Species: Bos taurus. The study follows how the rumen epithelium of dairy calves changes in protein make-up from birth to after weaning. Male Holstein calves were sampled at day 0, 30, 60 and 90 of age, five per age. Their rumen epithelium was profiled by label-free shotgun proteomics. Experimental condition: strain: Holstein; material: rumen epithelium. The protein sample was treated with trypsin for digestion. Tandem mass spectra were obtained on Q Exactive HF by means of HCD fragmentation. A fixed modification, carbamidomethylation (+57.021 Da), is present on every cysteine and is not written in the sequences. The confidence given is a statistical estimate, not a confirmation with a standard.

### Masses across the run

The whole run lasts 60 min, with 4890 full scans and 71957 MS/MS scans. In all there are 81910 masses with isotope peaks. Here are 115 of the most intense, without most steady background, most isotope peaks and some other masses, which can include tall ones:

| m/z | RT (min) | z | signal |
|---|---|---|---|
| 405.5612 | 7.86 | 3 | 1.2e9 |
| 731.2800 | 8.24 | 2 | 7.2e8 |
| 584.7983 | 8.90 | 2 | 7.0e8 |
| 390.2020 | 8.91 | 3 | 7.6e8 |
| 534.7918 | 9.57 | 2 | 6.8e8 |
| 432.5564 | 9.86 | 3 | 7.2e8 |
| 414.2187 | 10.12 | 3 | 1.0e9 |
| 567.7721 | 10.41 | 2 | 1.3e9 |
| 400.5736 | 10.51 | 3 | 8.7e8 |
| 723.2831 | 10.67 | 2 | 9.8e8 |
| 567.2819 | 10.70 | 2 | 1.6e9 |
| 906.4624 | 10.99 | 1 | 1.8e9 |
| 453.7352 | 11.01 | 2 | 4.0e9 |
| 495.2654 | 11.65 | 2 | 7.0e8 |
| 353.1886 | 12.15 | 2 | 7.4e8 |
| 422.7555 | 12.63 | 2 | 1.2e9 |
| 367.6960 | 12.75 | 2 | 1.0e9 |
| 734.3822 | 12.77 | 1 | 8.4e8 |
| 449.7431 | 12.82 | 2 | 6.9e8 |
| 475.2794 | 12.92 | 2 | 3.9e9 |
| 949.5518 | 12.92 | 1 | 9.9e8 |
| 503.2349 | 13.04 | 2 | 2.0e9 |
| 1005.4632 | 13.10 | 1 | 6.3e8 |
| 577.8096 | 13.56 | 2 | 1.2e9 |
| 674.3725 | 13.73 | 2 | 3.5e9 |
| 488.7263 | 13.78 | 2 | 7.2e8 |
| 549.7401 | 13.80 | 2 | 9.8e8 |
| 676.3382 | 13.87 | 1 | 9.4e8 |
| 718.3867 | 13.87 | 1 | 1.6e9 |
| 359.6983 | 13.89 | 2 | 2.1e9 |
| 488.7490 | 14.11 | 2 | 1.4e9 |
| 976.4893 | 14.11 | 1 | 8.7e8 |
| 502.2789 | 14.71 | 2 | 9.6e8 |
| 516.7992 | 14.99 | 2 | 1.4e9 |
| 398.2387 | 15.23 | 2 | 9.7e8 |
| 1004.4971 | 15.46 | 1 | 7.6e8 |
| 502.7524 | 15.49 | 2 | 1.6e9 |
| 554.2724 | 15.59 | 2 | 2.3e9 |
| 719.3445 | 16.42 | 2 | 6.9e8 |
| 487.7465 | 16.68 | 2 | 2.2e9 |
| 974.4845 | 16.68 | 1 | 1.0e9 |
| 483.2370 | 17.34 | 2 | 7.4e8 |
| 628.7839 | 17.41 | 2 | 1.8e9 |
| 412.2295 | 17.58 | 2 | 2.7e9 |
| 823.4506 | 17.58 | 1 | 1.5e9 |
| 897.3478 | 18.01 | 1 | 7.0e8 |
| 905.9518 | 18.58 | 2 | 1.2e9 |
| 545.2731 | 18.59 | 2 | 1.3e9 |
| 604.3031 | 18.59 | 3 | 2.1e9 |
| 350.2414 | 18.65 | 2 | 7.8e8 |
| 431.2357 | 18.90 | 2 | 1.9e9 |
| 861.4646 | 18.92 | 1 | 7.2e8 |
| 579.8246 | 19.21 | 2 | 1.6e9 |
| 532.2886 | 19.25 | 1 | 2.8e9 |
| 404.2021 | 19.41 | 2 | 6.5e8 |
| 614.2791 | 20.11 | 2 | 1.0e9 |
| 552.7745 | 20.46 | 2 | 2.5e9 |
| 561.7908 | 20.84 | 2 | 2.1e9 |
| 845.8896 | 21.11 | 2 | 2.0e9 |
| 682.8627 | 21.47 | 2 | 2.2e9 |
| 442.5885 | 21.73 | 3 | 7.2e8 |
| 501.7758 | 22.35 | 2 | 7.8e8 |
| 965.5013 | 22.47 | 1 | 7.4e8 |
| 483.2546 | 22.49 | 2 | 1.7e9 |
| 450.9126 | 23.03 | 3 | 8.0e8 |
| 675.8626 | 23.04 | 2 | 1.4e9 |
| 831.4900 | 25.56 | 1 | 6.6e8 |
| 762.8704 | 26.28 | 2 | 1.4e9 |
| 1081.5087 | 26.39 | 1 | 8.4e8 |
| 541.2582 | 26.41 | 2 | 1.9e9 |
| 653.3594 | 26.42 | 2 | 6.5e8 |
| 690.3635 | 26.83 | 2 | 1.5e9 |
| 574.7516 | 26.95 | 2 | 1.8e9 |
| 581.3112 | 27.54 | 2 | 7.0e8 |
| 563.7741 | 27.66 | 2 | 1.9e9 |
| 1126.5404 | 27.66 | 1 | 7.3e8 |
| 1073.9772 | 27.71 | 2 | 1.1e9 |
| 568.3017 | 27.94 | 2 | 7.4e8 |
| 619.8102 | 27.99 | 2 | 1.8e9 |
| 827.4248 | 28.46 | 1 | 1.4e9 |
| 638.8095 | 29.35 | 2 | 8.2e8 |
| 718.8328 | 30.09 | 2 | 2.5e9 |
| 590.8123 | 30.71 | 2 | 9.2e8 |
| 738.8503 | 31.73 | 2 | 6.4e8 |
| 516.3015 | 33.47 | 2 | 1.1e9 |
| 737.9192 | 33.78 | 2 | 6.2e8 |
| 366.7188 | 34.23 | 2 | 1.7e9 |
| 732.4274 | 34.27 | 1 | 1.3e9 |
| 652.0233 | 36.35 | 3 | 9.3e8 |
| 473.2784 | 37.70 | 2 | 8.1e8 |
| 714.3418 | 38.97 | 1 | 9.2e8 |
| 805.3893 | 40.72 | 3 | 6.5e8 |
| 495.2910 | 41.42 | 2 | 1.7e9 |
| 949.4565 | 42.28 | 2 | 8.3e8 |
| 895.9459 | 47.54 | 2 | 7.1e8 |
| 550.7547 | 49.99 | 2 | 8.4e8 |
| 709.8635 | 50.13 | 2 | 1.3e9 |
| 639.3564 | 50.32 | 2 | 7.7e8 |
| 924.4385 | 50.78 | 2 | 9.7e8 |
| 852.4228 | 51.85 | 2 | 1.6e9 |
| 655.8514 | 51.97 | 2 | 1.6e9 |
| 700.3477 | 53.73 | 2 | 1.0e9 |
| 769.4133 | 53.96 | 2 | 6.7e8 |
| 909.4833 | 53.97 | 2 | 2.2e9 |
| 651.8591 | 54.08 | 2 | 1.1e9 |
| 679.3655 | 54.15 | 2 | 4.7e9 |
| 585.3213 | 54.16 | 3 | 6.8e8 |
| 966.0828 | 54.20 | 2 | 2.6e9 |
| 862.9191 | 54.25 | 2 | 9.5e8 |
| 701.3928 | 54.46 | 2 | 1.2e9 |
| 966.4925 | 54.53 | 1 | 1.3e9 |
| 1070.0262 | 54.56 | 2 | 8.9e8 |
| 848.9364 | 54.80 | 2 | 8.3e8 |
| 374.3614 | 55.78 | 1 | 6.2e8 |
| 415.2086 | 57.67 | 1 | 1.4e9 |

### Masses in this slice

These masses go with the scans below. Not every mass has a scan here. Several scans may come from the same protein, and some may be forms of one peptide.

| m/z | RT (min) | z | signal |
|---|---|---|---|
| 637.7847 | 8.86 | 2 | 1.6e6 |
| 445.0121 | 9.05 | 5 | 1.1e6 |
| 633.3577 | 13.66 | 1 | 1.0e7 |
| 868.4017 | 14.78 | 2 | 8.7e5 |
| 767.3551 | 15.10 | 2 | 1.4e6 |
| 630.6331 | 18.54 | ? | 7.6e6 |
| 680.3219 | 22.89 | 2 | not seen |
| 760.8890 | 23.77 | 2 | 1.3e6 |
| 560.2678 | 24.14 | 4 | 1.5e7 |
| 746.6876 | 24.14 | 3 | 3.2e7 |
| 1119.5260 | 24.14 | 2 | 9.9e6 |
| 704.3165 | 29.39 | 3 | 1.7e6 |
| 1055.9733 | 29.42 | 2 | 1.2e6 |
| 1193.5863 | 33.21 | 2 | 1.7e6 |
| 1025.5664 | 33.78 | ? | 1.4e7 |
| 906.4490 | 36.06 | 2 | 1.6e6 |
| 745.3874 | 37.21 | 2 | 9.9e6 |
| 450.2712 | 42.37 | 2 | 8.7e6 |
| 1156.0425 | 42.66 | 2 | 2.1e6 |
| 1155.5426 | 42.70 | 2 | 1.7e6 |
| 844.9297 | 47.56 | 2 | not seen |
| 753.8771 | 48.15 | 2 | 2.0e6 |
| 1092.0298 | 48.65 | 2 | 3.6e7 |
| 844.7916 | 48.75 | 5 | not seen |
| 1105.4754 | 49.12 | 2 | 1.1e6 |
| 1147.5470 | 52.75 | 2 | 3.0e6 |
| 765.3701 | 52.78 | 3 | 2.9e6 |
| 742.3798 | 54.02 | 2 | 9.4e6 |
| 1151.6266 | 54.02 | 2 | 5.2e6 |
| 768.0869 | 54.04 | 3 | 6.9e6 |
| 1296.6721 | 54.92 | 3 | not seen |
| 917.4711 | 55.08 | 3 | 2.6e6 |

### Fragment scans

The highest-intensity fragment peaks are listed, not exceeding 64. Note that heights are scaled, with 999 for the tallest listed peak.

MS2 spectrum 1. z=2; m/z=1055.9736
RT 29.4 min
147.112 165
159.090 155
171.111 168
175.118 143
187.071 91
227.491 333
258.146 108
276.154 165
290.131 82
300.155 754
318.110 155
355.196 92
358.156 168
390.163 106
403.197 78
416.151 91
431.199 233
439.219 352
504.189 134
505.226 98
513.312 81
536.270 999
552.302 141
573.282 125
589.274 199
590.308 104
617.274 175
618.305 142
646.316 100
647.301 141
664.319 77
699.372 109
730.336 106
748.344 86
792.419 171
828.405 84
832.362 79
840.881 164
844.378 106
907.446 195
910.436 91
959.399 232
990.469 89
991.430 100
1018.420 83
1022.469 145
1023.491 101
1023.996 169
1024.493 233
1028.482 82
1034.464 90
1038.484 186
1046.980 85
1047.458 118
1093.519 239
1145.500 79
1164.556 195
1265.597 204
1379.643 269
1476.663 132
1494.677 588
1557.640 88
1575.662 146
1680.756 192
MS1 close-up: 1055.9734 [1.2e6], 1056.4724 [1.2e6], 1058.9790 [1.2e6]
Annotated peaks: 147.112 is y1 +K, 276.154 is y2 +E, 439.219 is y3 +Y, 536.270 is y4 +P, 664.319 is y5 +Q, 792.419 is y6 +K, 907.446 is y7 +D, 1022.469 is y8 +D, 1093.519 is y9 +A, 1164.556 is y10 +A, 1265.597 is y11 +T, 1379.643 is y12 +N, 1494.677 is y13 +N(deam), 1680.756 is y14 +W, 840.881 is y14(2+), 171.111 is b2 +LG, 300.155 is b3 +E, 431.199 is b4 +M, 617.274 is b5 +W, 1018.420 is b9, 1575.662 is b14, 258.146 is y2-H2O, 646.316 is y5-H2O, 647.301 is y5-NH3, 1476.663 is y13-H2O, 832.362 is y14-NH3(2+), 1557.640 is b14-H2O, 403.197 is a4, 589.274 is a5, 1046.980 is precursor-H2O(2+), 1047.458 is precursor-NH3(2+), 187.071 is internal GE, 318.110 is internal GEM, 390.163 is internal PYE, 504.189 is internal GEMW, 159.090 is imm(W)
Proposed peptides:
* LGEMWN(deam)NTAADDKQPYEK - 95%
Protein: High mobility group protein B1 (HMGB1, P10103)

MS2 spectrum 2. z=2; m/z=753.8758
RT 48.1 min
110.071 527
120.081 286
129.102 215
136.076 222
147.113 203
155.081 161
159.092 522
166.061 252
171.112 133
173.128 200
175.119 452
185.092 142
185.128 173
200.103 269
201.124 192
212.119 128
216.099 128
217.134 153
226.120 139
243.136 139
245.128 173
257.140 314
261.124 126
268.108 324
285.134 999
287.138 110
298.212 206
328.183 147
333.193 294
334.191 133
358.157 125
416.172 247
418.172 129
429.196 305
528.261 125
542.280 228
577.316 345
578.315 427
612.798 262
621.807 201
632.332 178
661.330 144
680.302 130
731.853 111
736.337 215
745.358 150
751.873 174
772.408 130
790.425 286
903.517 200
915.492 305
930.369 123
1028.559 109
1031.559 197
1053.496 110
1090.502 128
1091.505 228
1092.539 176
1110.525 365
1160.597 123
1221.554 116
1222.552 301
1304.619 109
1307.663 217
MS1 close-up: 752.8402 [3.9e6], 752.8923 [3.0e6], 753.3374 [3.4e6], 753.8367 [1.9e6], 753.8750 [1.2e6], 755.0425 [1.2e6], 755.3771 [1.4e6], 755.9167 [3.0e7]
Annotated peaks: no assignments
Proposed peptides: none found

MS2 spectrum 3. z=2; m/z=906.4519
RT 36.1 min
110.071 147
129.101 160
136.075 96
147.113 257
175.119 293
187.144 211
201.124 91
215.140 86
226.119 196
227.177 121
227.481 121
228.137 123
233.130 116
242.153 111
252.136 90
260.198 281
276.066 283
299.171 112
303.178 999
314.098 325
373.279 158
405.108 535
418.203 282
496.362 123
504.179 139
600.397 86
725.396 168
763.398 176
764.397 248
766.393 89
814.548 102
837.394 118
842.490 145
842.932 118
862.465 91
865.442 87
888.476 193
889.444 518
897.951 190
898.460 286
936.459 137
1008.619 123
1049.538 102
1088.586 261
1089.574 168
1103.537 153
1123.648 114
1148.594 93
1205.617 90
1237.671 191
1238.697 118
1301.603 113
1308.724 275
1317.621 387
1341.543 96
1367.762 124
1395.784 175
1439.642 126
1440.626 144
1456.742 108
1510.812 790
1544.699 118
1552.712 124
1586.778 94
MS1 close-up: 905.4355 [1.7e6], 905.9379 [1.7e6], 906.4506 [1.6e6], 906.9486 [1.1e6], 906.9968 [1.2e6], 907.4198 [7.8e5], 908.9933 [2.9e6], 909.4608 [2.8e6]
Annotated peaks: 147.113 is y1 +K, 260.198 is y2 +L, 373.279 is y3 +I, 600.397 is y5 +QV, 814.548 is y7 +TI, 1008.619 is y9 +GH, 1123.648 is y10 +D, 1237.671 is y11 +N, 1308.724 is y12 +A, 276.066 is b2 +DC, 405.108 is b3 +E, 504.179 is b4 +V, 1439.642 is b13, 1552.712 is b14 +I, 129.101 is y1-H2O, 897.951 is precursor-NH3(2+), 110.071 is imm(H), 898.460 is precursor-NH3(2+) iso1
Proposed peptides:
* DCEVANDGHTIQVILK - 99%
Protein: Carbonic anhydrase-related protein (CA8, A4IFV2)

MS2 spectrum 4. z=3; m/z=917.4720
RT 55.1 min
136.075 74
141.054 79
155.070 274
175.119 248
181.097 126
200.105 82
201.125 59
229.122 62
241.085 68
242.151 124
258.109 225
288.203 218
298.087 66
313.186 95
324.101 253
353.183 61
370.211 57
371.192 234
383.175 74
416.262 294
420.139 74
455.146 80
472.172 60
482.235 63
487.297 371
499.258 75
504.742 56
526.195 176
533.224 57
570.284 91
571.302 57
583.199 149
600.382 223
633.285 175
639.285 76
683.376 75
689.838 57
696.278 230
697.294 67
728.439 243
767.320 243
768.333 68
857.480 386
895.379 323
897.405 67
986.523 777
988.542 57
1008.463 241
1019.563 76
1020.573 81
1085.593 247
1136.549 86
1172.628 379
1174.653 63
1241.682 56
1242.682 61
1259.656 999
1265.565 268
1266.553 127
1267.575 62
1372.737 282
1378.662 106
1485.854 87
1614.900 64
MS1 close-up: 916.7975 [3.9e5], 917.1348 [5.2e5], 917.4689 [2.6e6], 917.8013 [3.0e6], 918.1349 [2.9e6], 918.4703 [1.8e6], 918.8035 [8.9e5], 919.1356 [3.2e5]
Annotated peaks: 175.119 is y1 +R, 288.203 is y2 +L, 416.262 is y3 +Q, 487.297 is y4 +A, 600.382 is y5 +L, 728.439 is y6 +Q, 857.480 is y7 +E, 986.523 is y8 +E, 1085.593 is y9 +V, 1172.628 is y10 +S, 1259.656 is y11 +S, 1372.737 is y12 +I, 324.101 is b2 +YC, 455.146 is b3 +M, 583.199 is b4 +Q, 696.278 is b5 +L, 767.320 is b6 +A, 895.379 is b7 +Q, 1008.463 is b8 +I, 1265.565 is b10 +QE, 1378.662 is b11 +L, 242.151 is internal QL, 258.109 is internal QE, 313.186 is internal QLA, 353.183 is internal IQE-H2O, 370.211 is internal QIQ, 371.192 is internal IQE, 420.139 is internal CMQ, 533.224 is internal CMQL, 136.075 is imm(Y)
Proposed peptides:
* YCMQLAQIQELISSVEEQLAQLR - 99%
Protein: Keratin, type I cytoskeletal 14 (KRT14, F1MC11) (or a close relative)

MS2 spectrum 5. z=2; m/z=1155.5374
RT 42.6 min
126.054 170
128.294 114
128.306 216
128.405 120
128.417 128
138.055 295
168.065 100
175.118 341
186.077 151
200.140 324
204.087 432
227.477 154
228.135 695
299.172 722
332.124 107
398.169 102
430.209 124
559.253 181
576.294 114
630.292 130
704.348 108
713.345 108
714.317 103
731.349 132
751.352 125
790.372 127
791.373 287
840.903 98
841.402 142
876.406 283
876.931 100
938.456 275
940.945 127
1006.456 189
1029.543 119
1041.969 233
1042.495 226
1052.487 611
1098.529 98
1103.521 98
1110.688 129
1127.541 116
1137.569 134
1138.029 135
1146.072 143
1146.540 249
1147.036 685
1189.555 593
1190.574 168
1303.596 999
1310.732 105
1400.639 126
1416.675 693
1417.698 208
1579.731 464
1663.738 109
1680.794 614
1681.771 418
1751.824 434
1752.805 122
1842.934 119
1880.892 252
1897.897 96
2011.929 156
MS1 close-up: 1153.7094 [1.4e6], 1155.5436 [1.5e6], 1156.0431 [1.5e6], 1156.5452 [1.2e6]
Annotated peaks: 175.118 is y1 +R, 576.294 is y4 +QCL, 704.348 is y5 +Q, 791.373 is y6 +S, 938.456 is y7 +F, 1052.487 is y8 +N, 1189.555 is y9 +H, 1303.596 is y10 +N, 1416.675 is y11 +I, 1579.731 is y12 +Y, 790.372 is y12(2+), 1680.794 is y13 +T, 840.903 is y13(2+), 1751.824 is y14 +A, 876.406 is y14(2+), 1880.892 is y15 +E, 940.945 is y15(2+), 2011.929 is y16 +M, 1006.456 is y16(2+), 1041.969 is y17(2+) +A, 1098.529 is y18(2+) +L, 228.135 is b2 +NL, 299.172 is b3 +A, 430.209 is b4 +M, 559.253 is b5 +E, 630.292 is b6 +A, 731.349 is b7 +T, 1663.738 is y13-NH3, 714.317 is b7-NH3, 1103.521 is b10-H2O, 751.352 is b13-H2O(2+), 200.140 is a2, 1146.540 is precursor-H2O(2+), 1147.036 is precursor-NH3(2+), 841.402 is y13(2+) iso1
Proposed peptides:
* NLAMEATYINHNFSQQCLR - 99%
Protein: Eukaryotic translation initiation factor 3 subunit D (EIF3D, Q3T122)

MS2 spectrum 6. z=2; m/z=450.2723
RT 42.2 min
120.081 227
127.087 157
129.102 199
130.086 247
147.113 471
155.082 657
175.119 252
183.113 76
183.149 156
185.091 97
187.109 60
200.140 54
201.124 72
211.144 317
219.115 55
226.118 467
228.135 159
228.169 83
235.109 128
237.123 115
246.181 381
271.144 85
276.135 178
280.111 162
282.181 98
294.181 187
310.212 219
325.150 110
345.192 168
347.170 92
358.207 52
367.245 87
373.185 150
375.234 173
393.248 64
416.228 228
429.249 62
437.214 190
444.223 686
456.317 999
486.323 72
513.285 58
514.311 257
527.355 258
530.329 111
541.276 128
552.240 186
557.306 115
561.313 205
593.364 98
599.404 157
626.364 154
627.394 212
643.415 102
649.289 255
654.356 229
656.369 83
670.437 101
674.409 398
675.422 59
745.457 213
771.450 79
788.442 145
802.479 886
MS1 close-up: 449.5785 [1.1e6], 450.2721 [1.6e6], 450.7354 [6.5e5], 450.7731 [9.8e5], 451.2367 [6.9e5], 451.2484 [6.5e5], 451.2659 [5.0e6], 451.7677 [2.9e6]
Annotated peaks: 147.113 is y1 +K, 246.181 is y2 +V, 456.317 is y4 +PL, 527.355 is y5 +A, 745.457 is y7 +AF, 802.479 is y8 +G, 155.082 is b2 +PG, 226.118 is b3 +A, 373.185 is b4 +F, 444.223 is b5 +A, 541.276 is b6 +P, 654.356 is b7 +L, 129.102 is y1-H2O, 130.086 is y1-NH3, 228.169 is y2-H2O, 127.087 is a2, 345.192 is a4, 416.228 is a5, 513.285 is a6, 626.364 is a7, 183.149 is internal PL-CO, 211.144 is internal PL, 276.135 is internal GAF, 282.181 is internal APL, 310.212 is internal PLV, 347.170 is internal GAFA, 429.249 is internal FAPL, 120.081 is imm(F)
Proposed peptides:
* PGAFAPLVK - 99%
Protein: Decorin (DCN, P21793)

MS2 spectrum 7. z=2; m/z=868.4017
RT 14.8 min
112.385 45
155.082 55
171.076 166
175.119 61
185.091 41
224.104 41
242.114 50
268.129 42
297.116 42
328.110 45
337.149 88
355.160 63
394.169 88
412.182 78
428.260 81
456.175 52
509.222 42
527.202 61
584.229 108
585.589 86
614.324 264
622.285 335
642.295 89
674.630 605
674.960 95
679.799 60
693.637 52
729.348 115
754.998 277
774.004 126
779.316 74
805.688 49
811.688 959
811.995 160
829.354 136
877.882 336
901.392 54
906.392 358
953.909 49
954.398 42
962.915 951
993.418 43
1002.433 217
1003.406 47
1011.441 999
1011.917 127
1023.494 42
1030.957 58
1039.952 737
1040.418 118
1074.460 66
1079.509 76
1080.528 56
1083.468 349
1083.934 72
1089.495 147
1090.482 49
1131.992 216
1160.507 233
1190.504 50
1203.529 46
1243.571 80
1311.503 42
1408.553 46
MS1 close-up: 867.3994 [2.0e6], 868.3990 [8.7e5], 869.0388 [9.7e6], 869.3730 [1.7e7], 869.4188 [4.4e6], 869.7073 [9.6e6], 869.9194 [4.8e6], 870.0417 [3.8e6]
Annotated peaks: 175.119 is y1 +R, 1089.495 is y9, 1203.529 is y10 +N, 1090.482 is b9-NH3
Proposed peptides:
* IYQQNPEAYSHTER - 60%
* something else - 40%
Protein: Xylulose kinase (XYLB, A0ABI0NLG3), if the peptide is right

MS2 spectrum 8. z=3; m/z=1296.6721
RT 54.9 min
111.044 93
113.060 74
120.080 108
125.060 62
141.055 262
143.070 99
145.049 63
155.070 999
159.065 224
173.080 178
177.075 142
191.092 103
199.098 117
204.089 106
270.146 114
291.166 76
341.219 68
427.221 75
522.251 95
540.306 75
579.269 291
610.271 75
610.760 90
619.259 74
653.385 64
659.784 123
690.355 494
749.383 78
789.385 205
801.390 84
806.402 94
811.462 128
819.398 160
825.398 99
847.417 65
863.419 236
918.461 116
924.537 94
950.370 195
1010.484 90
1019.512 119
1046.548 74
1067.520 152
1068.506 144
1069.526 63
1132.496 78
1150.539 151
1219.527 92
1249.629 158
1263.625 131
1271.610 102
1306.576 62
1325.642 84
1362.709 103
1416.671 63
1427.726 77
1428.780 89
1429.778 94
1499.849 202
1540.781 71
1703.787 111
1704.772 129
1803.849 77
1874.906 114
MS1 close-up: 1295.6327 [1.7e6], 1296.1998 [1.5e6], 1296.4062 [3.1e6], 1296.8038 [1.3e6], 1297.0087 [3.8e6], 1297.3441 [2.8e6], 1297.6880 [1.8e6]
Annotated peaks: 690.355 is y7, 819.398 is y8 +E, 918.461 is y9 +V, 1019.512 is y10 +T, 1150.539 is y11 +M, 1249.629 is y12 +V, 1362.709 is y13 +L, 341.219 is b4, 924.537 is b10, 1499.849 is b15, 801.390 is y8-H2O, 120.080 is imm(F)
Proposed peptides:
* VGLAIKPGTSVEYLAPWANQIDMALVMTVEPGFGGQK - 90%
Protein: Ribulose-phosphate 3-epimerase (RPE, A5D7P1)

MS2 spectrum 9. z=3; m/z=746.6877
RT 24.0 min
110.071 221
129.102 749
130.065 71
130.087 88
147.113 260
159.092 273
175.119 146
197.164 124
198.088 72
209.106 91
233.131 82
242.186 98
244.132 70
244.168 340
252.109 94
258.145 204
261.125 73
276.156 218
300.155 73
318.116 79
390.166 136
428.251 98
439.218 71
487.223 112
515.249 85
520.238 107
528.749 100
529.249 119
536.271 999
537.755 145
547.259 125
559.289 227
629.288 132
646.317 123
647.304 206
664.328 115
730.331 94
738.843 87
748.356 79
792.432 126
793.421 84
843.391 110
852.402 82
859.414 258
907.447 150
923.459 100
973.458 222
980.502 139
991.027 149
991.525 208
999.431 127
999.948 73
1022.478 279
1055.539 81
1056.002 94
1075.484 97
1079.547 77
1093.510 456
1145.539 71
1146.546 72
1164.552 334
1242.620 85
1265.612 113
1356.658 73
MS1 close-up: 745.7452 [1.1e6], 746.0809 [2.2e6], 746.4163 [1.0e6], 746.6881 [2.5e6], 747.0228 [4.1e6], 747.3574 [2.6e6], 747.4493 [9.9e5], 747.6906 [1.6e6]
Compared with scan 1, this peptide measures about 127.11 Da heavier. Recurring here: that scan's y4, y5, y6, y7, y8, y9, y10 and y11. Moved by the same mass: scan 1's b9 to 1145.539 (b10 here).
Annotated peaks: 147.113 is y1 +K, 276.156 is y2 +E, 439.218 is y3 +Y, 536.271 is y4 +P, 664.328 is y5 +Q, 792.432 is y6 +K, 907.447 is y7 +D, 1022.478 is y8 +D, 1093.510 is y9 +A, 547.259 is y9(2+), 1164.552 is y10 +A, 1265.612 is y11 +T, 242.186 is b2 +KL, 428.251 is b4 +GE, 559.289 is b5 +M, 859.414 is b7 +WN, 973.458 is b8 +N, 487.223 is b8(2+), 537.755 is b9(2+) +T, 1145.539 is b10 +A, 129.102 is y1-H2O, 130.087 is y1-NH3, 258.145 is y2-H2O, 646.317 is y5-H2O, 647.304 is y5-NH3, 1146.546 is y10-H2O, 738.843 is y13-NH3(2+), 528.749 is b9-H2O(2+), 529.249 is b9-NH3(2+), 843.391 is b15-NH3(2+), 261.125 is internal PY, 300.155 is internal LGE, 390.166 is internal PYE, 159.092 is imm(W)
Proposed peptides:
* KLGEMWNNTAADDKQPYEK - 99%
Protein: High mobility group protein B1 (HMGB1, P10103)

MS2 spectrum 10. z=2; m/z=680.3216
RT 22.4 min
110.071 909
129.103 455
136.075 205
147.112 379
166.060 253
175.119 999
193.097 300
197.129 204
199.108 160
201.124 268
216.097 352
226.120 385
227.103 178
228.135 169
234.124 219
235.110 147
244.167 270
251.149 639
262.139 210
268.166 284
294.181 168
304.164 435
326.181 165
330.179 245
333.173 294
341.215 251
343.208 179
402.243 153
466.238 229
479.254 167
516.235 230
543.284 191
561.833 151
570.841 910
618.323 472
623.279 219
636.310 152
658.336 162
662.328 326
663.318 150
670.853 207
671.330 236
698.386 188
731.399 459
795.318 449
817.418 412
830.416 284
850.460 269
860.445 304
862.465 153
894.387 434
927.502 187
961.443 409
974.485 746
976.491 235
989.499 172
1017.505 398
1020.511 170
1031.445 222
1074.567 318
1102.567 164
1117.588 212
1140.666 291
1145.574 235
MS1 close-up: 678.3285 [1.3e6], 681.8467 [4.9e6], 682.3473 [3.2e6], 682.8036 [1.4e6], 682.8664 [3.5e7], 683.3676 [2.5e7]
Annotated peaks: 175.119 is y1 +R, 304.164 is y2 +E, 623.279 is y5 +GFD, 795.318 is y7 +GN(deam), 894.387 is y8 +V, 1031.445 is y9 +H, 516.235 is y9(2+), 216.097 is b2 +TN, 466.238 is b4 +LH, 110.071 is imm(H)
Proposed peptides:
* TNLHVGN(deam)GFDER - 95%
Protein: Succinate-semialdehyde dehydrogenase (ALDH5A1, A0AAA9TXM1)

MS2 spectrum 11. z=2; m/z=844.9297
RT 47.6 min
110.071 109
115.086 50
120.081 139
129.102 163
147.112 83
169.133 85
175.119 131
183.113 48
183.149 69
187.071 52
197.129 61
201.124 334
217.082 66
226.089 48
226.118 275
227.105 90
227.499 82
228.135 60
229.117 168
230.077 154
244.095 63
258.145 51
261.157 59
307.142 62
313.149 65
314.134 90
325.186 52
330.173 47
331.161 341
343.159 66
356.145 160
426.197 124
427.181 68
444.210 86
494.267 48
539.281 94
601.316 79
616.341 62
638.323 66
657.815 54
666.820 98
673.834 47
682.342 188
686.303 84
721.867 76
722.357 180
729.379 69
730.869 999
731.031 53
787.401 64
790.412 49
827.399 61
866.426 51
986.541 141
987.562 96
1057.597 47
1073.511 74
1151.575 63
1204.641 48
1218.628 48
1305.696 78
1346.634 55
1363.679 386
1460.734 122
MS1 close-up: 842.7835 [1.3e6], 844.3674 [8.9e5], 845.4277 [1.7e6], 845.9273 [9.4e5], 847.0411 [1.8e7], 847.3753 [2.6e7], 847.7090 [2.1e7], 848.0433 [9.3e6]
Annotated peaks: 147.112 is y1 +K, 261.157 is y2 +N, 616.341 is y5 +LQN, 866.426 is y7 +LD(na), 1363.679 is y12, 682.342 is y12(2+), 1460.734 is y13 +P, 730.869 is y13(2+), 787.401 is y14(2+) +L, 229.117 is b2 +DL, 1073.511 is b10, 129.102 is y1-H2O, 1346.634 is y12-NH3, 673.834 is y12-NH3(2+), 721.867 is y13-H2O(2+), 722.357 is y13-NH3(2+), 201.124 is a2, 217.082 is internal DT, 314.134 is internal PDT
Proposed peptides:
* DLPPDTALLDLQNNK + a sodium ion in place of a proton (+21.982 Da) (site open) - 90%
Protein: Decorin (DCN, P21793)

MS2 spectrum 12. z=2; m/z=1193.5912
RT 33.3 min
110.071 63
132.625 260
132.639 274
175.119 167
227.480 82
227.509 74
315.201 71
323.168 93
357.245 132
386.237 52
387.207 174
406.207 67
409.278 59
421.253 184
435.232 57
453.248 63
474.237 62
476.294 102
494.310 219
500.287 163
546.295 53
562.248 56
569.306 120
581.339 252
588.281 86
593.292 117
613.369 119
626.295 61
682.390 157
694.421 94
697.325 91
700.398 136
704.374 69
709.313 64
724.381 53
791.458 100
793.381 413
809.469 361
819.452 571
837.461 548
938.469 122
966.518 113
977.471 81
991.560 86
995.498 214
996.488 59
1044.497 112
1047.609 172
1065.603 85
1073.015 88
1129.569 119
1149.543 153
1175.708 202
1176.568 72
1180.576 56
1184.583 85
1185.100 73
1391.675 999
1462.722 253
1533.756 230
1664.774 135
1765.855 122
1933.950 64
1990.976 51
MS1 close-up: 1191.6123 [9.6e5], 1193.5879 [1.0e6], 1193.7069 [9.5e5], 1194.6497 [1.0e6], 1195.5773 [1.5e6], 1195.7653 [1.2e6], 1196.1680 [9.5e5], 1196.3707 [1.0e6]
Annotated peaks: 175.119 is y1 +R, 474.237 is y6, 588.281 is y8 +GG, 938.469 is y12, 1180.576 is y16, 1462.722 is y20, 1533.756 is y21 +A, 1664.774 is y22 +M, 1765.855 is y23 +T, 1933.950 is y25 +PA, 1990.976 is y26 +G, 1044.497 is y27(2+) +P, 1073.015 is y28(2+) +G, 1129.569 is y29(2+) +L, 453.248 is b6, 995.498 is b12, 1391.675 is b18, 435.232 is b6-H2O, 704.374 is b9-H2O, 977.471 is b12-H2O, 1184.583 is precursor-H2O(2+)
Proposed peptides:
* GALGPGPATMAAPGGGGAGPPGVGGGGAGGR - 99%
Protein: Oxysterol-binding protein (OSBP, E1BPW1)

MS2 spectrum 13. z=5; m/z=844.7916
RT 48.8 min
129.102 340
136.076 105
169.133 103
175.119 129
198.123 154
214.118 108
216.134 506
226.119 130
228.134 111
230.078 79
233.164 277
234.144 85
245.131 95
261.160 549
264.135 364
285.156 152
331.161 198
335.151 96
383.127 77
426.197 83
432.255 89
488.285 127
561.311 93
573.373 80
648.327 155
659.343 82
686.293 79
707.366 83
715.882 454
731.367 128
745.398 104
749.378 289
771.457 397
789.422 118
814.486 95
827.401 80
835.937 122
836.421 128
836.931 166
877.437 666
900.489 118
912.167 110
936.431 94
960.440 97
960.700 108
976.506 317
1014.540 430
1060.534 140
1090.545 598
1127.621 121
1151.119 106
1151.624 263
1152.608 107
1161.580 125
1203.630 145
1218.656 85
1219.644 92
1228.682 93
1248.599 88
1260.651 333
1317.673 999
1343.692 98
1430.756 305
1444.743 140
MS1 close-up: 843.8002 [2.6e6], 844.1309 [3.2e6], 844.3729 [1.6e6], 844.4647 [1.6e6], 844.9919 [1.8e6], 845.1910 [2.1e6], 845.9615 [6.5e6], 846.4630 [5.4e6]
Annotated peaks: 234.144 is y2 +SK, 745.398 is y6, 1060.534 is y9 +SDL, 1161.580 is y10 +T, 827.401 is y14(2+), 383.127 is b3 +S(ph)KS, 129.102 is y1-H2O, 216.134 is y2-H2O, 198.123 is b2-H3PO4, 285.156 is b3-H3PO4, 136.076 is imm(Y)
Proposed peptides:
* S(ph)KSPPPPEEEVKDEEEDHTLVNLDTYTSDLHFQVSK - 30%
* SKS(ph)PPPPEEEVKDEEEDHTLVNLDTYTSDLHFQVSK - 20%
* something else - 50%
Same sequence; the site is what is uncertain.
Protein: Heterogeneous nuclear ribonucleoprotein U-like protein 2 (HNRNPUL2, E1BNQ9), if the peptide is right

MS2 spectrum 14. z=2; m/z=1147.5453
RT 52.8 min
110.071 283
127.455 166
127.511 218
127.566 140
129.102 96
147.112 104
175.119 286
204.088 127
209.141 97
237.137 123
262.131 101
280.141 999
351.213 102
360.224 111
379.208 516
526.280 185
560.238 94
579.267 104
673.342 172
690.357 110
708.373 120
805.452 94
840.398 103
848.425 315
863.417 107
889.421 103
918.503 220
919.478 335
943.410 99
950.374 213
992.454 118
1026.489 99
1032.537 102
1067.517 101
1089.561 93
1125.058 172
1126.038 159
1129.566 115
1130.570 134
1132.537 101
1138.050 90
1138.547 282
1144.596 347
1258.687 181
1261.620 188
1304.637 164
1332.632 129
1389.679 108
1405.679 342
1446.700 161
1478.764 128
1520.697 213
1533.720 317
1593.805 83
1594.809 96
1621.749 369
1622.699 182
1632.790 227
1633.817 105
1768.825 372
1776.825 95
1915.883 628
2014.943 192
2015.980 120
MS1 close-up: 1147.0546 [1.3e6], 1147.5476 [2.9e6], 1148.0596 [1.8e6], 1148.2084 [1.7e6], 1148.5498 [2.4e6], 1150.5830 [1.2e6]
Annotated peaks: 175.119 is y1 +R, 708.373 is y6, 918.503 is y8 +PL, 1144.596 is y10 +PE, 1304.637 is y11 +C, 1405.679 is y12 +T, 1520.697 is y13 +D, 1621.749 is y14 +T, 1768.825 is y15 +F, 1915.883 is y16 +F, 2014.943 is y17 +V, 280.141 is b3 +AAH, 379.208 is b4 +V, 526.280 is b5 +F, 673.342 is b6 +F, 889.421 is b8 +TD, 690.357 is y6-H2O, 1067.517 is y18-H2O(2+), 262.131 is b3-H2O, 351.213 is a4, 1138.547 is precursor-H2O(2+), 209.141 is internal HV-CO, 237.137 is internal HV, 110.071 is imm(H)
Proposed peptides:
* AAHVFFTDTCPEPLFSELGR - 99%
Protein: Syntaxin-binding protein 1 (STXBP2, F1MHC2)

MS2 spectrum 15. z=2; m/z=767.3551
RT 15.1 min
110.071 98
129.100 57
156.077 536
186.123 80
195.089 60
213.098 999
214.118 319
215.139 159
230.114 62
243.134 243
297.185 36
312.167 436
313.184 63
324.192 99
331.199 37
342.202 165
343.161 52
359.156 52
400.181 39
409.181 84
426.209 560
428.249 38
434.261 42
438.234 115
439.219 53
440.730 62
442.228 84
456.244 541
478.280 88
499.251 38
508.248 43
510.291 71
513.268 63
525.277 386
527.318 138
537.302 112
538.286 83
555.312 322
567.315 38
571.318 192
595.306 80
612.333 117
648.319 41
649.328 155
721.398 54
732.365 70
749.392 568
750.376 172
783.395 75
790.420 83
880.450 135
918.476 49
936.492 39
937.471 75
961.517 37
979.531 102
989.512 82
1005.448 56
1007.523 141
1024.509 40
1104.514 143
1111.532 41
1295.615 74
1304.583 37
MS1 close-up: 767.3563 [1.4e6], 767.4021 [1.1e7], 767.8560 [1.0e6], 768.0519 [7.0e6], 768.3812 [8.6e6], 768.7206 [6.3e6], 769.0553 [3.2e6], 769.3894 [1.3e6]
Annotated peaks: 749.392 is y7, 1104.514 is y10 +PEE, 1304.583 is y12 +EA, 230.114 is b2 +TQ, 359.156 is b3 +E, 732.365 is y7-NH3
Proposed peptides:
* TQEAPEESSESALR - 90%
Protein: Tyrosine-protein phosphatase non-receptor type (PTPN2, A0AAA9TAZ9)
Another precursor seems to contribute: EPLRPSQQAPSSSGPPDPQAQK, 3+, precursor 768.05. Ions: 571.318 is y5, 783.395 is y7, 880.450 is y8, 936.492 is b8, 937.471 is y9, 1007.523 is b9, 1024.509 is y10, 1111.532 is y11, 1295.615 is y13

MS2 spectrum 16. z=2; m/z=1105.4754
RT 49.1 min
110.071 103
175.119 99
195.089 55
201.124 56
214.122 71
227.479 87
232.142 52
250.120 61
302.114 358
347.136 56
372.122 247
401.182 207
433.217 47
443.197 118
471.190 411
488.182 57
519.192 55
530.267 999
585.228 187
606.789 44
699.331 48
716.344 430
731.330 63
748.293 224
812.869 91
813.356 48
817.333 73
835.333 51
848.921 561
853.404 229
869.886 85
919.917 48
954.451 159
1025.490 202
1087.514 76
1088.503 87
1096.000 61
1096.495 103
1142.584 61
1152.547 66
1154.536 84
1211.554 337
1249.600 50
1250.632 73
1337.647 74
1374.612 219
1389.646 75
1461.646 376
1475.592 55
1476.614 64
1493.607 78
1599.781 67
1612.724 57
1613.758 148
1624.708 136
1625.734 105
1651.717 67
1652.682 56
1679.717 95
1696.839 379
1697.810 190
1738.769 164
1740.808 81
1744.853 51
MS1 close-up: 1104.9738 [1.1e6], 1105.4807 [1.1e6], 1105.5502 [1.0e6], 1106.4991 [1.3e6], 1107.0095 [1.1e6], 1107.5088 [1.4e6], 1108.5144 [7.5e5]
Annotated peaks: no assignments
Proposed peptides: unidentified

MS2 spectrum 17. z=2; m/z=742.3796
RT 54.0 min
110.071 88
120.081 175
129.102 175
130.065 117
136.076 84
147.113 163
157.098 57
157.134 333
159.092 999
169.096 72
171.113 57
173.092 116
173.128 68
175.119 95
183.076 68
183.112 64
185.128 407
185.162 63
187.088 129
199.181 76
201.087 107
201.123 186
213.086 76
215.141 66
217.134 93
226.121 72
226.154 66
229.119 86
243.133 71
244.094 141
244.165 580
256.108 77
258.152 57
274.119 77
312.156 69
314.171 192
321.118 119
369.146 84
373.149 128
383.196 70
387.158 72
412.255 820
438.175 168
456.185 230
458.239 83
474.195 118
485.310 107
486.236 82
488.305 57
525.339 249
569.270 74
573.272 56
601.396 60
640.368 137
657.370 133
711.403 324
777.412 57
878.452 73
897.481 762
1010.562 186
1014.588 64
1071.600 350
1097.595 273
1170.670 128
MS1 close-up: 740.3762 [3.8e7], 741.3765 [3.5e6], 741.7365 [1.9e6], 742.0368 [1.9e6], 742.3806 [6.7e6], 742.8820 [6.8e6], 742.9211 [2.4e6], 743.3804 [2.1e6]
Annotated peaks: 147.113 is y1 +K, 244.165 is y2 +P, 412.255 is y4 +PA, 525.339 is y5 +I, 640.368 is y6 +D, 711.403 is y7 +A, 897.481 is y8 +W, 1010.562 is y9 +I, 1097.595 is y10 +S, 201.087 is b2 +EA, 474.195 is b4 +WS, 129.102 is y1-H2O, 226.154 is y2-H2O, 183.076 is b2-H2O, 456.185 is b4-H2O, 569.270 is b5-H2O, 173.092 is a2, 169.096 is internal PA, 173.128 is internal SI-CO, 183.112 is internal SI-H2O, 201.123 is internal SI, 229.119 is internal DI, 256.108 is internal WS-H2O, 274.119 is internal WS, 373.149 is internal WAD, 458.239 is internal AWSI, 486.236 is internal IWAD, 159.092 is imm(W)
Proposed peptides:
* EAWSIWADIPAPK - 99%
Protein: a variant or close relative of Alpha-aminoadipic semialdehyde dehydrogenase (ALDH7A1, Q2KJC9)

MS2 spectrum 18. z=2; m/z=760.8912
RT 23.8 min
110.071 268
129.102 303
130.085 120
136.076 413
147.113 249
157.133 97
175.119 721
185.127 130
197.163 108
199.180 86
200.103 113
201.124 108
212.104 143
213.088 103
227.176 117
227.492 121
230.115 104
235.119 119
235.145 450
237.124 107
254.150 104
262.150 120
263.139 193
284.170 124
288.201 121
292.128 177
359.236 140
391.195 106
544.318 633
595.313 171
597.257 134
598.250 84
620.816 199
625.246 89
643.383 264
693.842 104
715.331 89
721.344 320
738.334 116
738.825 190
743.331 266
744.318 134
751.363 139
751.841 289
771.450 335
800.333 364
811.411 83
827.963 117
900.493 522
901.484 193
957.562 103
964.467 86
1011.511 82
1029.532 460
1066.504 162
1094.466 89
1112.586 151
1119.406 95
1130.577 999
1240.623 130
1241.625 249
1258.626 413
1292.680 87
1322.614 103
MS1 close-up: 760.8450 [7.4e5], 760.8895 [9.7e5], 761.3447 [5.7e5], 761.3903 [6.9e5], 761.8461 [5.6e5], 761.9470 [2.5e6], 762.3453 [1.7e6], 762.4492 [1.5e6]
Annotated peaks: 175.119 is y1 +R, 288.201 is y2 +I, 359.236 is y3 +A, 544.318 is y5 +GQ, 643.383 is y6 +V, 771.450 is y7 +Q, 900.493 is y8 +E, 1029.532 is y9 +E, 1130.577 is y10 +T, 1258.626 is y11 +Q, 263.139 is b2 +VY, 391.195 is b3 +Q, 1011.511 is y9-H2O, 1112.586 is y10-H2O, 1240.623 is y11-H2O, 1241.625 is y11-NH3, 620.816 is y11-H2O(2+), 235.145 is a2, 157.133 is internal AI-CO, 185.127 is internal AI, 200.103 is internal QA, 212.104 is internal QT-H2O, 230.115 is internal QT, 292.128 is internal YQ, 136.076 is imm(Y)
Proposed peptides:
* VYQTEEQVGQAIR - 99%
Protein: a variant or close relative of NADP-dependent oxidoreductase domain-containing protein (LOC538060, A0ABI0NIP5)

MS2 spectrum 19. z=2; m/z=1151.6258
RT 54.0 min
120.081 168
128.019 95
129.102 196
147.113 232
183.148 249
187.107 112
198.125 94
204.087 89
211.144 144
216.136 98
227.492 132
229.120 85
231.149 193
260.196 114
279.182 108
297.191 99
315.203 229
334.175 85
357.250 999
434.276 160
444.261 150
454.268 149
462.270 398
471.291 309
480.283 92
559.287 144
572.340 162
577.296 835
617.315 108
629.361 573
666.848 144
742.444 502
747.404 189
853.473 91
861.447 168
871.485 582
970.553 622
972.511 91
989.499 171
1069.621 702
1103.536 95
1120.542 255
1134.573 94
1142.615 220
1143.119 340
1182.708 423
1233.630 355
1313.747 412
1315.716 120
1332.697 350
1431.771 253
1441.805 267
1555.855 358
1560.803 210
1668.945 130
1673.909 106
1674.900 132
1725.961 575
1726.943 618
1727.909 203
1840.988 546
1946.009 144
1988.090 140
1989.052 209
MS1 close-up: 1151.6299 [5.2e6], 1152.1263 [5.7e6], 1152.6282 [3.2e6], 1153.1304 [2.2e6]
Annotated peaks: 147.113 is y1 +K, 260.196 is y2 +L, 357.250 is y3 +P, 471.291 is y4 +N, 572.340 is y5 +T, 629.361 is y6 +G, 742.444 is y7 +L, 871.485 is y8 +E, 970.553 is y9 +V, 1069.621 is y10 +V, 1182.708 is y11 +I, 1313.747 is y12 +M, 1441.805 is y13 +Q, 1555.855 is y14 +N, 1668.945 is y15 +L, 1725.961 is y16 +G, 1840.988 is y17 +N(deam), 216.136 is b2 +KS, 315.203 is b3 +V, 462.270 is b4 +F, 577.296 is b5 +N(deam), 747.404 is b7 +GL, 861.447 is b8 +N, 989.499 is b9 +Q, 1120.542 is b10 +M, 1233.630 is b11 +I, 617.315 is b11(2+), 1332.697 is b12 +V, 666.848 is b12(2+), 1431.771 is b13 +V, 1560.803 is b14 +E, 1673.909 is b15 +L, 1946.009 is b18 +GTN, 129.102 is y1-H2O, 454.268 is y4-NH3, 853.473 is y8-H2O, 198.125 is b2-H2O, 297.191 is b3-H2O, 444.261 is b4-H2O, 559.287 is b5-H2O, 1103.536 is b10-NH3, 434.276 is a4, 1142.615 is precursor-H2O(2+), 1143.119 is precursor-NH3(2+), 183.148 is internal PL-CO, 187.107 is internal SV, 211.144 is internal PL, 229.120 is internal VE, 334.175 is internal SVF, 120.081 is imm(F), 1674.900 is b15 iso1
Proposed peptides:
* KSVFN(deam)GLNQMIVVELGTNPLK - 99%
Protein: Decorin (DCN, P21793)

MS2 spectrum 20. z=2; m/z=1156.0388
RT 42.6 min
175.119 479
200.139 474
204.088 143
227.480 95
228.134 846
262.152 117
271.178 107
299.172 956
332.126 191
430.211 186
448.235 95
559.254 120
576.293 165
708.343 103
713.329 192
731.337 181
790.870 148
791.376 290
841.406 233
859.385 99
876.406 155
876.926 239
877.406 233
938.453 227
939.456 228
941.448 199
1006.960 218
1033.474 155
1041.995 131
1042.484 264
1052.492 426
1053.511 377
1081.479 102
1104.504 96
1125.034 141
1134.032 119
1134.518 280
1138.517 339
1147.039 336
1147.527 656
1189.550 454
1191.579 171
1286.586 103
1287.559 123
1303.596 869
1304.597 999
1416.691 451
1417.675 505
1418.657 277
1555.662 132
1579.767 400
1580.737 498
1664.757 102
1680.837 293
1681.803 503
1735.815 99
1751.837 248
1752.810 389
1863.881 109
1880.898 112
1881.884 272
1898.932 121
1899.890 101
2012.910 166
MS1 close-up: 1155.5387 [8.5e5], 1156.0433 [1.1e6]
Against scan 5, this peptide measures about 1.00 Da heavier. Recurring here: scan 5's b5, b7, y1, y4, y6, y7, y8 and y9. Moved by the same mass, divided by the ion's charge: that scan's y10 to 1304.597, y11 to 1417.675, y12 to 1580.737, y12(2+) to 790.870, y13 to 1681.803.
Annotated peaks: 175.119 is y1 +R, 448.235 is y3 +CL, 576.293 is y4 +Q, 791.376 is y6 +SQ, 938.453 is y7 +F, 1052.492 is y8 +N, 1189.550 is y9 +H, 1304.597 is y10 +N(deam), 1417.675 is y11 +I, 1580.737 is y12 +Y, 790.870 is y12(2+), 1681.803 is y13 +T, 841.406 is y13(2+), 1752.810 is y14 +A, 876.926 is y14(2+), 1881.884 is y15 +E, 941.448 is y15(2+), 2012.910 is y16 +M, 1006.960 is y16(2+), 1042.484 is y17(2+) +A, 228.134 is b2 +NL, 299.172 is b3 +A, 430.211 is b4 +M, 559.254 is b5 +E, 731.337 is b7 +AT, 1286.586 is y10-H2O, 1287.559 is y10-NH3, 1664.757 is y13-NH3, 1735.815 is y14-NH3, 1863.881 is y15-H2O, 1033.474 is y17-H2O(2+), 713.329 is b7-H2O, 876.406 is b8-H2O, 1104.504 is b10-H2O, 859.385 is b15-H2O(2+), 200.139 is a2, 271.178 is a3, 1147.039 is precursor-H2O(2+), 1147.527 is precursor-NH3(2+), 332.126 is internal AME, 939.456 is y7 iso1
Proposed peptides:
* NLAMEATYIN(deam)HNFSQQCLR - 98%
Protein: Eukaryotic translation initiation factor 3 subunit D (EIF3D, Q3T122)

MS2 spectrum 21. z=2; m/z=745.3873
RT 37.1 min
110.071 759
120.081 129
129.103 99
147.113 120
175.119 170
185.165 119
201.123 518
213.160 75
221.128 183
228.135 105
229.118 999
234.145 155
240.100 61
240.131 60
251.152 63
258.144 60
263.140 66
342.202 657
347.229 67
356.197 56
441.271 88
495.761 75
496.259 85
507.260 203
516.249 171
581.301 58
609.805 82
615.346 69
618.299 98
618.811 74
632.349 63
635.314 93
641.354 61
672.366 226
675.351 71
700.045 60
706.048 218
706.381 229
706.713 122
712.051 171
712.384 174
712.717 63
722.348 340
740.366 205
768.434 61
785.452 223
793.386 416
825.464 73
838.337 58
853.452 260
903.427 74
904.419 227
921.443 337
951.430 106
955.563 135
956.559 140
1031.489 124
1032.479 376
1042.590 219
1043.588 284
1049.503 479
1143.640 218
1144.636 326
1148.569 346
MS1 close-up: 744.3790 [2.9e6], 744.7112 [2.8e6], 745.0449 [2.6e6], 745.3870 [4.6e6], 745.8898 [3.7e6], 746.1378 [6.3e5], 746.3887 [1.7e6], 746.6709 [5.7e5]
Annotated peaks: 147.113 is y1 +K, 234.145 is y2 +S, 347.229 is y3 +L, 507.260 is y4 +C, 635.314 is y5 +Q, 722.348 is y6 +S, 793.386 is y7 +A, 921.443 is y8 +Q, 1049.503 is y9 +Q, 1148.569 is y10 +V, 229.118 is b2 +DL, 342.202 is b3 +L, 441.271 is b4 +V, 129.103 is y1-H2O, 618.299 is y5-NH3, 903.427 is y8-H2O, 904.419 is y8-NH3, 1031.489 is y9-H2O, 1032.479 is y9-NH3, 516.249 is y9-H2O(2+), 201.123 is a2, 185.165 is internal LV-CO, 213.160 is internal LV, 228.135 is internal VQ
Proposed peptides:
* DLLVQQASQCLSK - 99%
Protein: Heterogeneous nuclear ribonucleoprotein U-like protein 2 (HNRNPUL2, E1BNQ9)

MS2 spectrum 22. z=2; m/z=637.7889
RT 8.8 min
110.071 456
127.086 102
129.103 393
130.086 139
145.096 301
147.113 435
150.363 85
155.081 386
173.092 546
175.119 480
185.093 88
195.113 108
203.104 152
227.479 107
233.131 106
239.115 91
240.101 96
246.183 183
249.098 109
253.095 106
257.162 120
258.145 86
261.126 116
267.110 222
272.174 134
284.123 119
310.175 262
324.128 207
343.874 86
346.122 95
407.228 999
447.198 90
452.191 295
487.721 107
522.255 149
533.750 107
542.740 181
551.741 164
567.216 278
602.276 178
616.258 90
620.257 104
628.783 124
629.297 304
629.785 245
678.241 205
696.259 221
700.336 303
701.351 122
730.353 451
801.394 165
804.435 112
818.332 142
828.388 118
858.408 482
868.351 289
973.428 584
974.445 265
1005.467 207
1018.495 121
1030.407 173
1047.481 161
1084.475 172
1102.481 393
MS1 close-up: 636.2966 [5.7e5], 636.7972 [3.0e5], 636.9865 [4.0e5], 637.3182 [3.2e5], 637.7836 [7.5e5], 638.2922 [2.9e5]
Annotated peaks: 147.113 is y1 +K, 310.175 is y2 +Y, 407.228 is y3 +P, 522.255 is y4 +D, 730.353 is y6 +AH, 801.394 is y7 +A, 858.408 is y8 +G, 973.428 is y9 +D, 1102.481 is y10 +E, 551.741 is y10(2+), 602.276 is y11(2+) +T, 173.092 is b2 +AT, 616.258 is b7, 868.351 is b9 +HD, 129.103 is y1-H2O, 130.086 is y1-NH3, 1084.475 is y10-H2O, 542.740 is y10-H2O(2+), 155.081 is b2-H2O, 284.123 is b3-H2O, 145.096 is a2, 628.783 is precursor-H2O(2+), 253.095 is internal HD, 324.128 is internal AHD, 346.122 is internal TED, 110.071 is imm(H)
Proposed peptides:
* ATEDGAAHDPYK - 99%
Protein: Oxysterol-binding protein (OSBP, E1BPW1)

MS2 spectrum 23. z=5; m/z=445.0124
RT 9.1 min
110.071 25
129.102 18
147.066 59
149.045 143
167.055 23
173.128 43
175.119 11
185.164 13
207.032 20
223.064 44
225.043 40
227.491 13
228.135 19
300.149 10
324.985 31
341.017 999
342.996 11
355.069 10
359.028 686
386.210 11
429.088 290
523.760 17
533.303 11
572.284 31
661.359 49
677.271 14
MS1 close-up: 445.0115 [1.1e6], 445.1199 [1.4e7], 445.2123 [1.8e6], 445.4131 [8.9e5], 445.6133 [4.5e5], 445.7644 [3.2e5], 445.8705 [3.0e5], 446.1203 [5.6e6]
Annotated peaks: 175.119 is y1 +R, 300.149 is y5(2+), 523.760 is y10(2+), 572.284 is y11(2+) +P, 173.128 is a2, 110.071 is imm(H)
Proposed peptides:
* SLCEQVSHHPPAAAHHAESR - 60%
* something else - 40%
Protein: Oxysterol-binding protein (OSBP, E1BPW1), if the peptide is right

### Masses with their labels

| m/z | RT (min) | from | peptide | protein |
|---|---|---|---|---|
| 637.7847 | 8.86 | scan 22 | ATEDGAAHDPYK | OSBP |
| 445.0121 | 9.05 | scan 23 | SLCEQVSHHPPAAAHHAESR (uncertain) | OSBP, if the peptide is right |
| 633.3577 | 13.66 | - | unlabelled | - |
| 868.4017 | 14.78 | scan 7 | IYQQNPEAYSHTER (uncertain) | XYLB, if the peptide is right |
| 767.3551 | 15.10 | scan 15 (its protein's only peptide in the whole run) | TQEAPEESSESALR | PTPN2 (rests on one peptide) |
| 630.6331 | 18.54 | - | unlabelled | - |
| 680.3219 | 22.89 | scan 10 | TNLHVGN(deam)GFDER | ALDH5A1 |
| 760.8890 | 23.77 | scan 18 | VYQTEEQVGQAIR | a variant or close relative of NADP-dependent oxidoreductase domain-containing protein (A0ABI0NIP5) |
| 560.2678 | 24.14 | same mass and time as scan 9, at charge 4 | KLGEMWNNTAADDKQPYEK | HMGB1 |
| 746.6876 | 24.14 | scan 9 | KLGEMWNNTAADDKQPYEK | HMGB1 |
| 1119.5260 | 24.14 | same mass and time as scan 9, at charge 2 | KLGEMWNNTAADDKQPYEK | HMGB1 |
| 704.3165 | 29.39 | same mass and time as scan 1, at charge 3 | LGEMWN(deam)NTAADDKQPYEK | HMGB1 |
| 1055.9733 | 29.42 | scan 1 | LGEMWN(deam)NTAADDKQPYEK | HMGB1 |
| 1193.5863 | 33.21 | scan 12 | GALGPGPATMAAPGGGGAGPPGVGGGGAGGR | OSBP |
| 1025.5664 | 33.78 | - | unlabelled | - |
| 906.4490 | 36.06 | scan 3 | DCEVANDGHTIQVILK | CA8 |
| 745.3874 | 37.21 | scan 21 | DLLVQQASQCLSK | HNRNPUL2 |
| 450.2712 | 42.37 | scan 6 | PGAFAPLVK | DCN |
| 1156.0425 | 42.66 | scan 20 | NLAMEATYIN(deam)HNFSQQCLR | EIF3D |
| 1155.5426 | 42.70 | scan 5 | NLAMEATYINHNFSQQCLR | EIF3D |
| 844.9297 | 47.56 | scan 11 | DLPPDTALLDLQNNK with a sodium ion in place of a proton (+21.982 Da) (unlocalised) | DCN |
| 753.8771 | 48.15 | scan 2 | unlabelled | - |
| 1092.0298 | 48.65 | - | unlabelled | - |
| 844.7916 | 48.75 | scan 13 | S(ph)KSPPPPEEEVKDEEEDHTLVNLDTYTSDLHFQVSK (only a guess) | HNRNPUL2, if the peptide is right |
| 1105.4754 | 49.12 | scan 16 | unlabelled | - |
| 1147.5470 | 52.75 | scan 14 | AAHVFFTDTCPEPLFSELGR | STXBP2 |
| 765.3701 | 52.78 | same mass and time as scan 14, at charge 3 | AAHVFFTDTCPEPLFSELGR | STXBP2 |
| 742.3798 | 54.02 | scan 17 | EAWSIWADIPAPK | a variant or close relative of ALDH7A1 |
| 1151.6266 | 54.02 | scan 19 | KSVFN(deam)GLNQMIVVELGTNPLK | DCN |
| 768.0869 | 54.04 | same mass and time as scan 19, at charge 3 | KSVFN(deam)GLNQMIVVELGTNPLK | DCN |
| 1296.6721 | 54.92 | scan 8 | VGLAIKPGTSVEYLAPWANQIDMALVMTVEPGFGGQK | RPE |
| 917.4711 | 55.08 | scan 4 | YCMQLAQIQELISSVEEQLAQLR | KRT14 (or a close relative) |

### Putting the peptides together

- Scans 1 and 9: 2 peptides of High mobility group protein B1 (HMGB1, P10103). These scans cover residues 128-146 of its 215 residues.
- Scans 6, 11 and 19: 3 peptides of Decorin (DCN, P21793). These scans cover residues 79-93, 123-131 and 168-188 of its 360 residues.
- Scans 12 and 22: 2 peptides of Oxysterol-binding protein (OSBP, E1BPW1). These scans cover residues 8-38 and 758-769 of its 808 residues. Scan 23 may belong here too.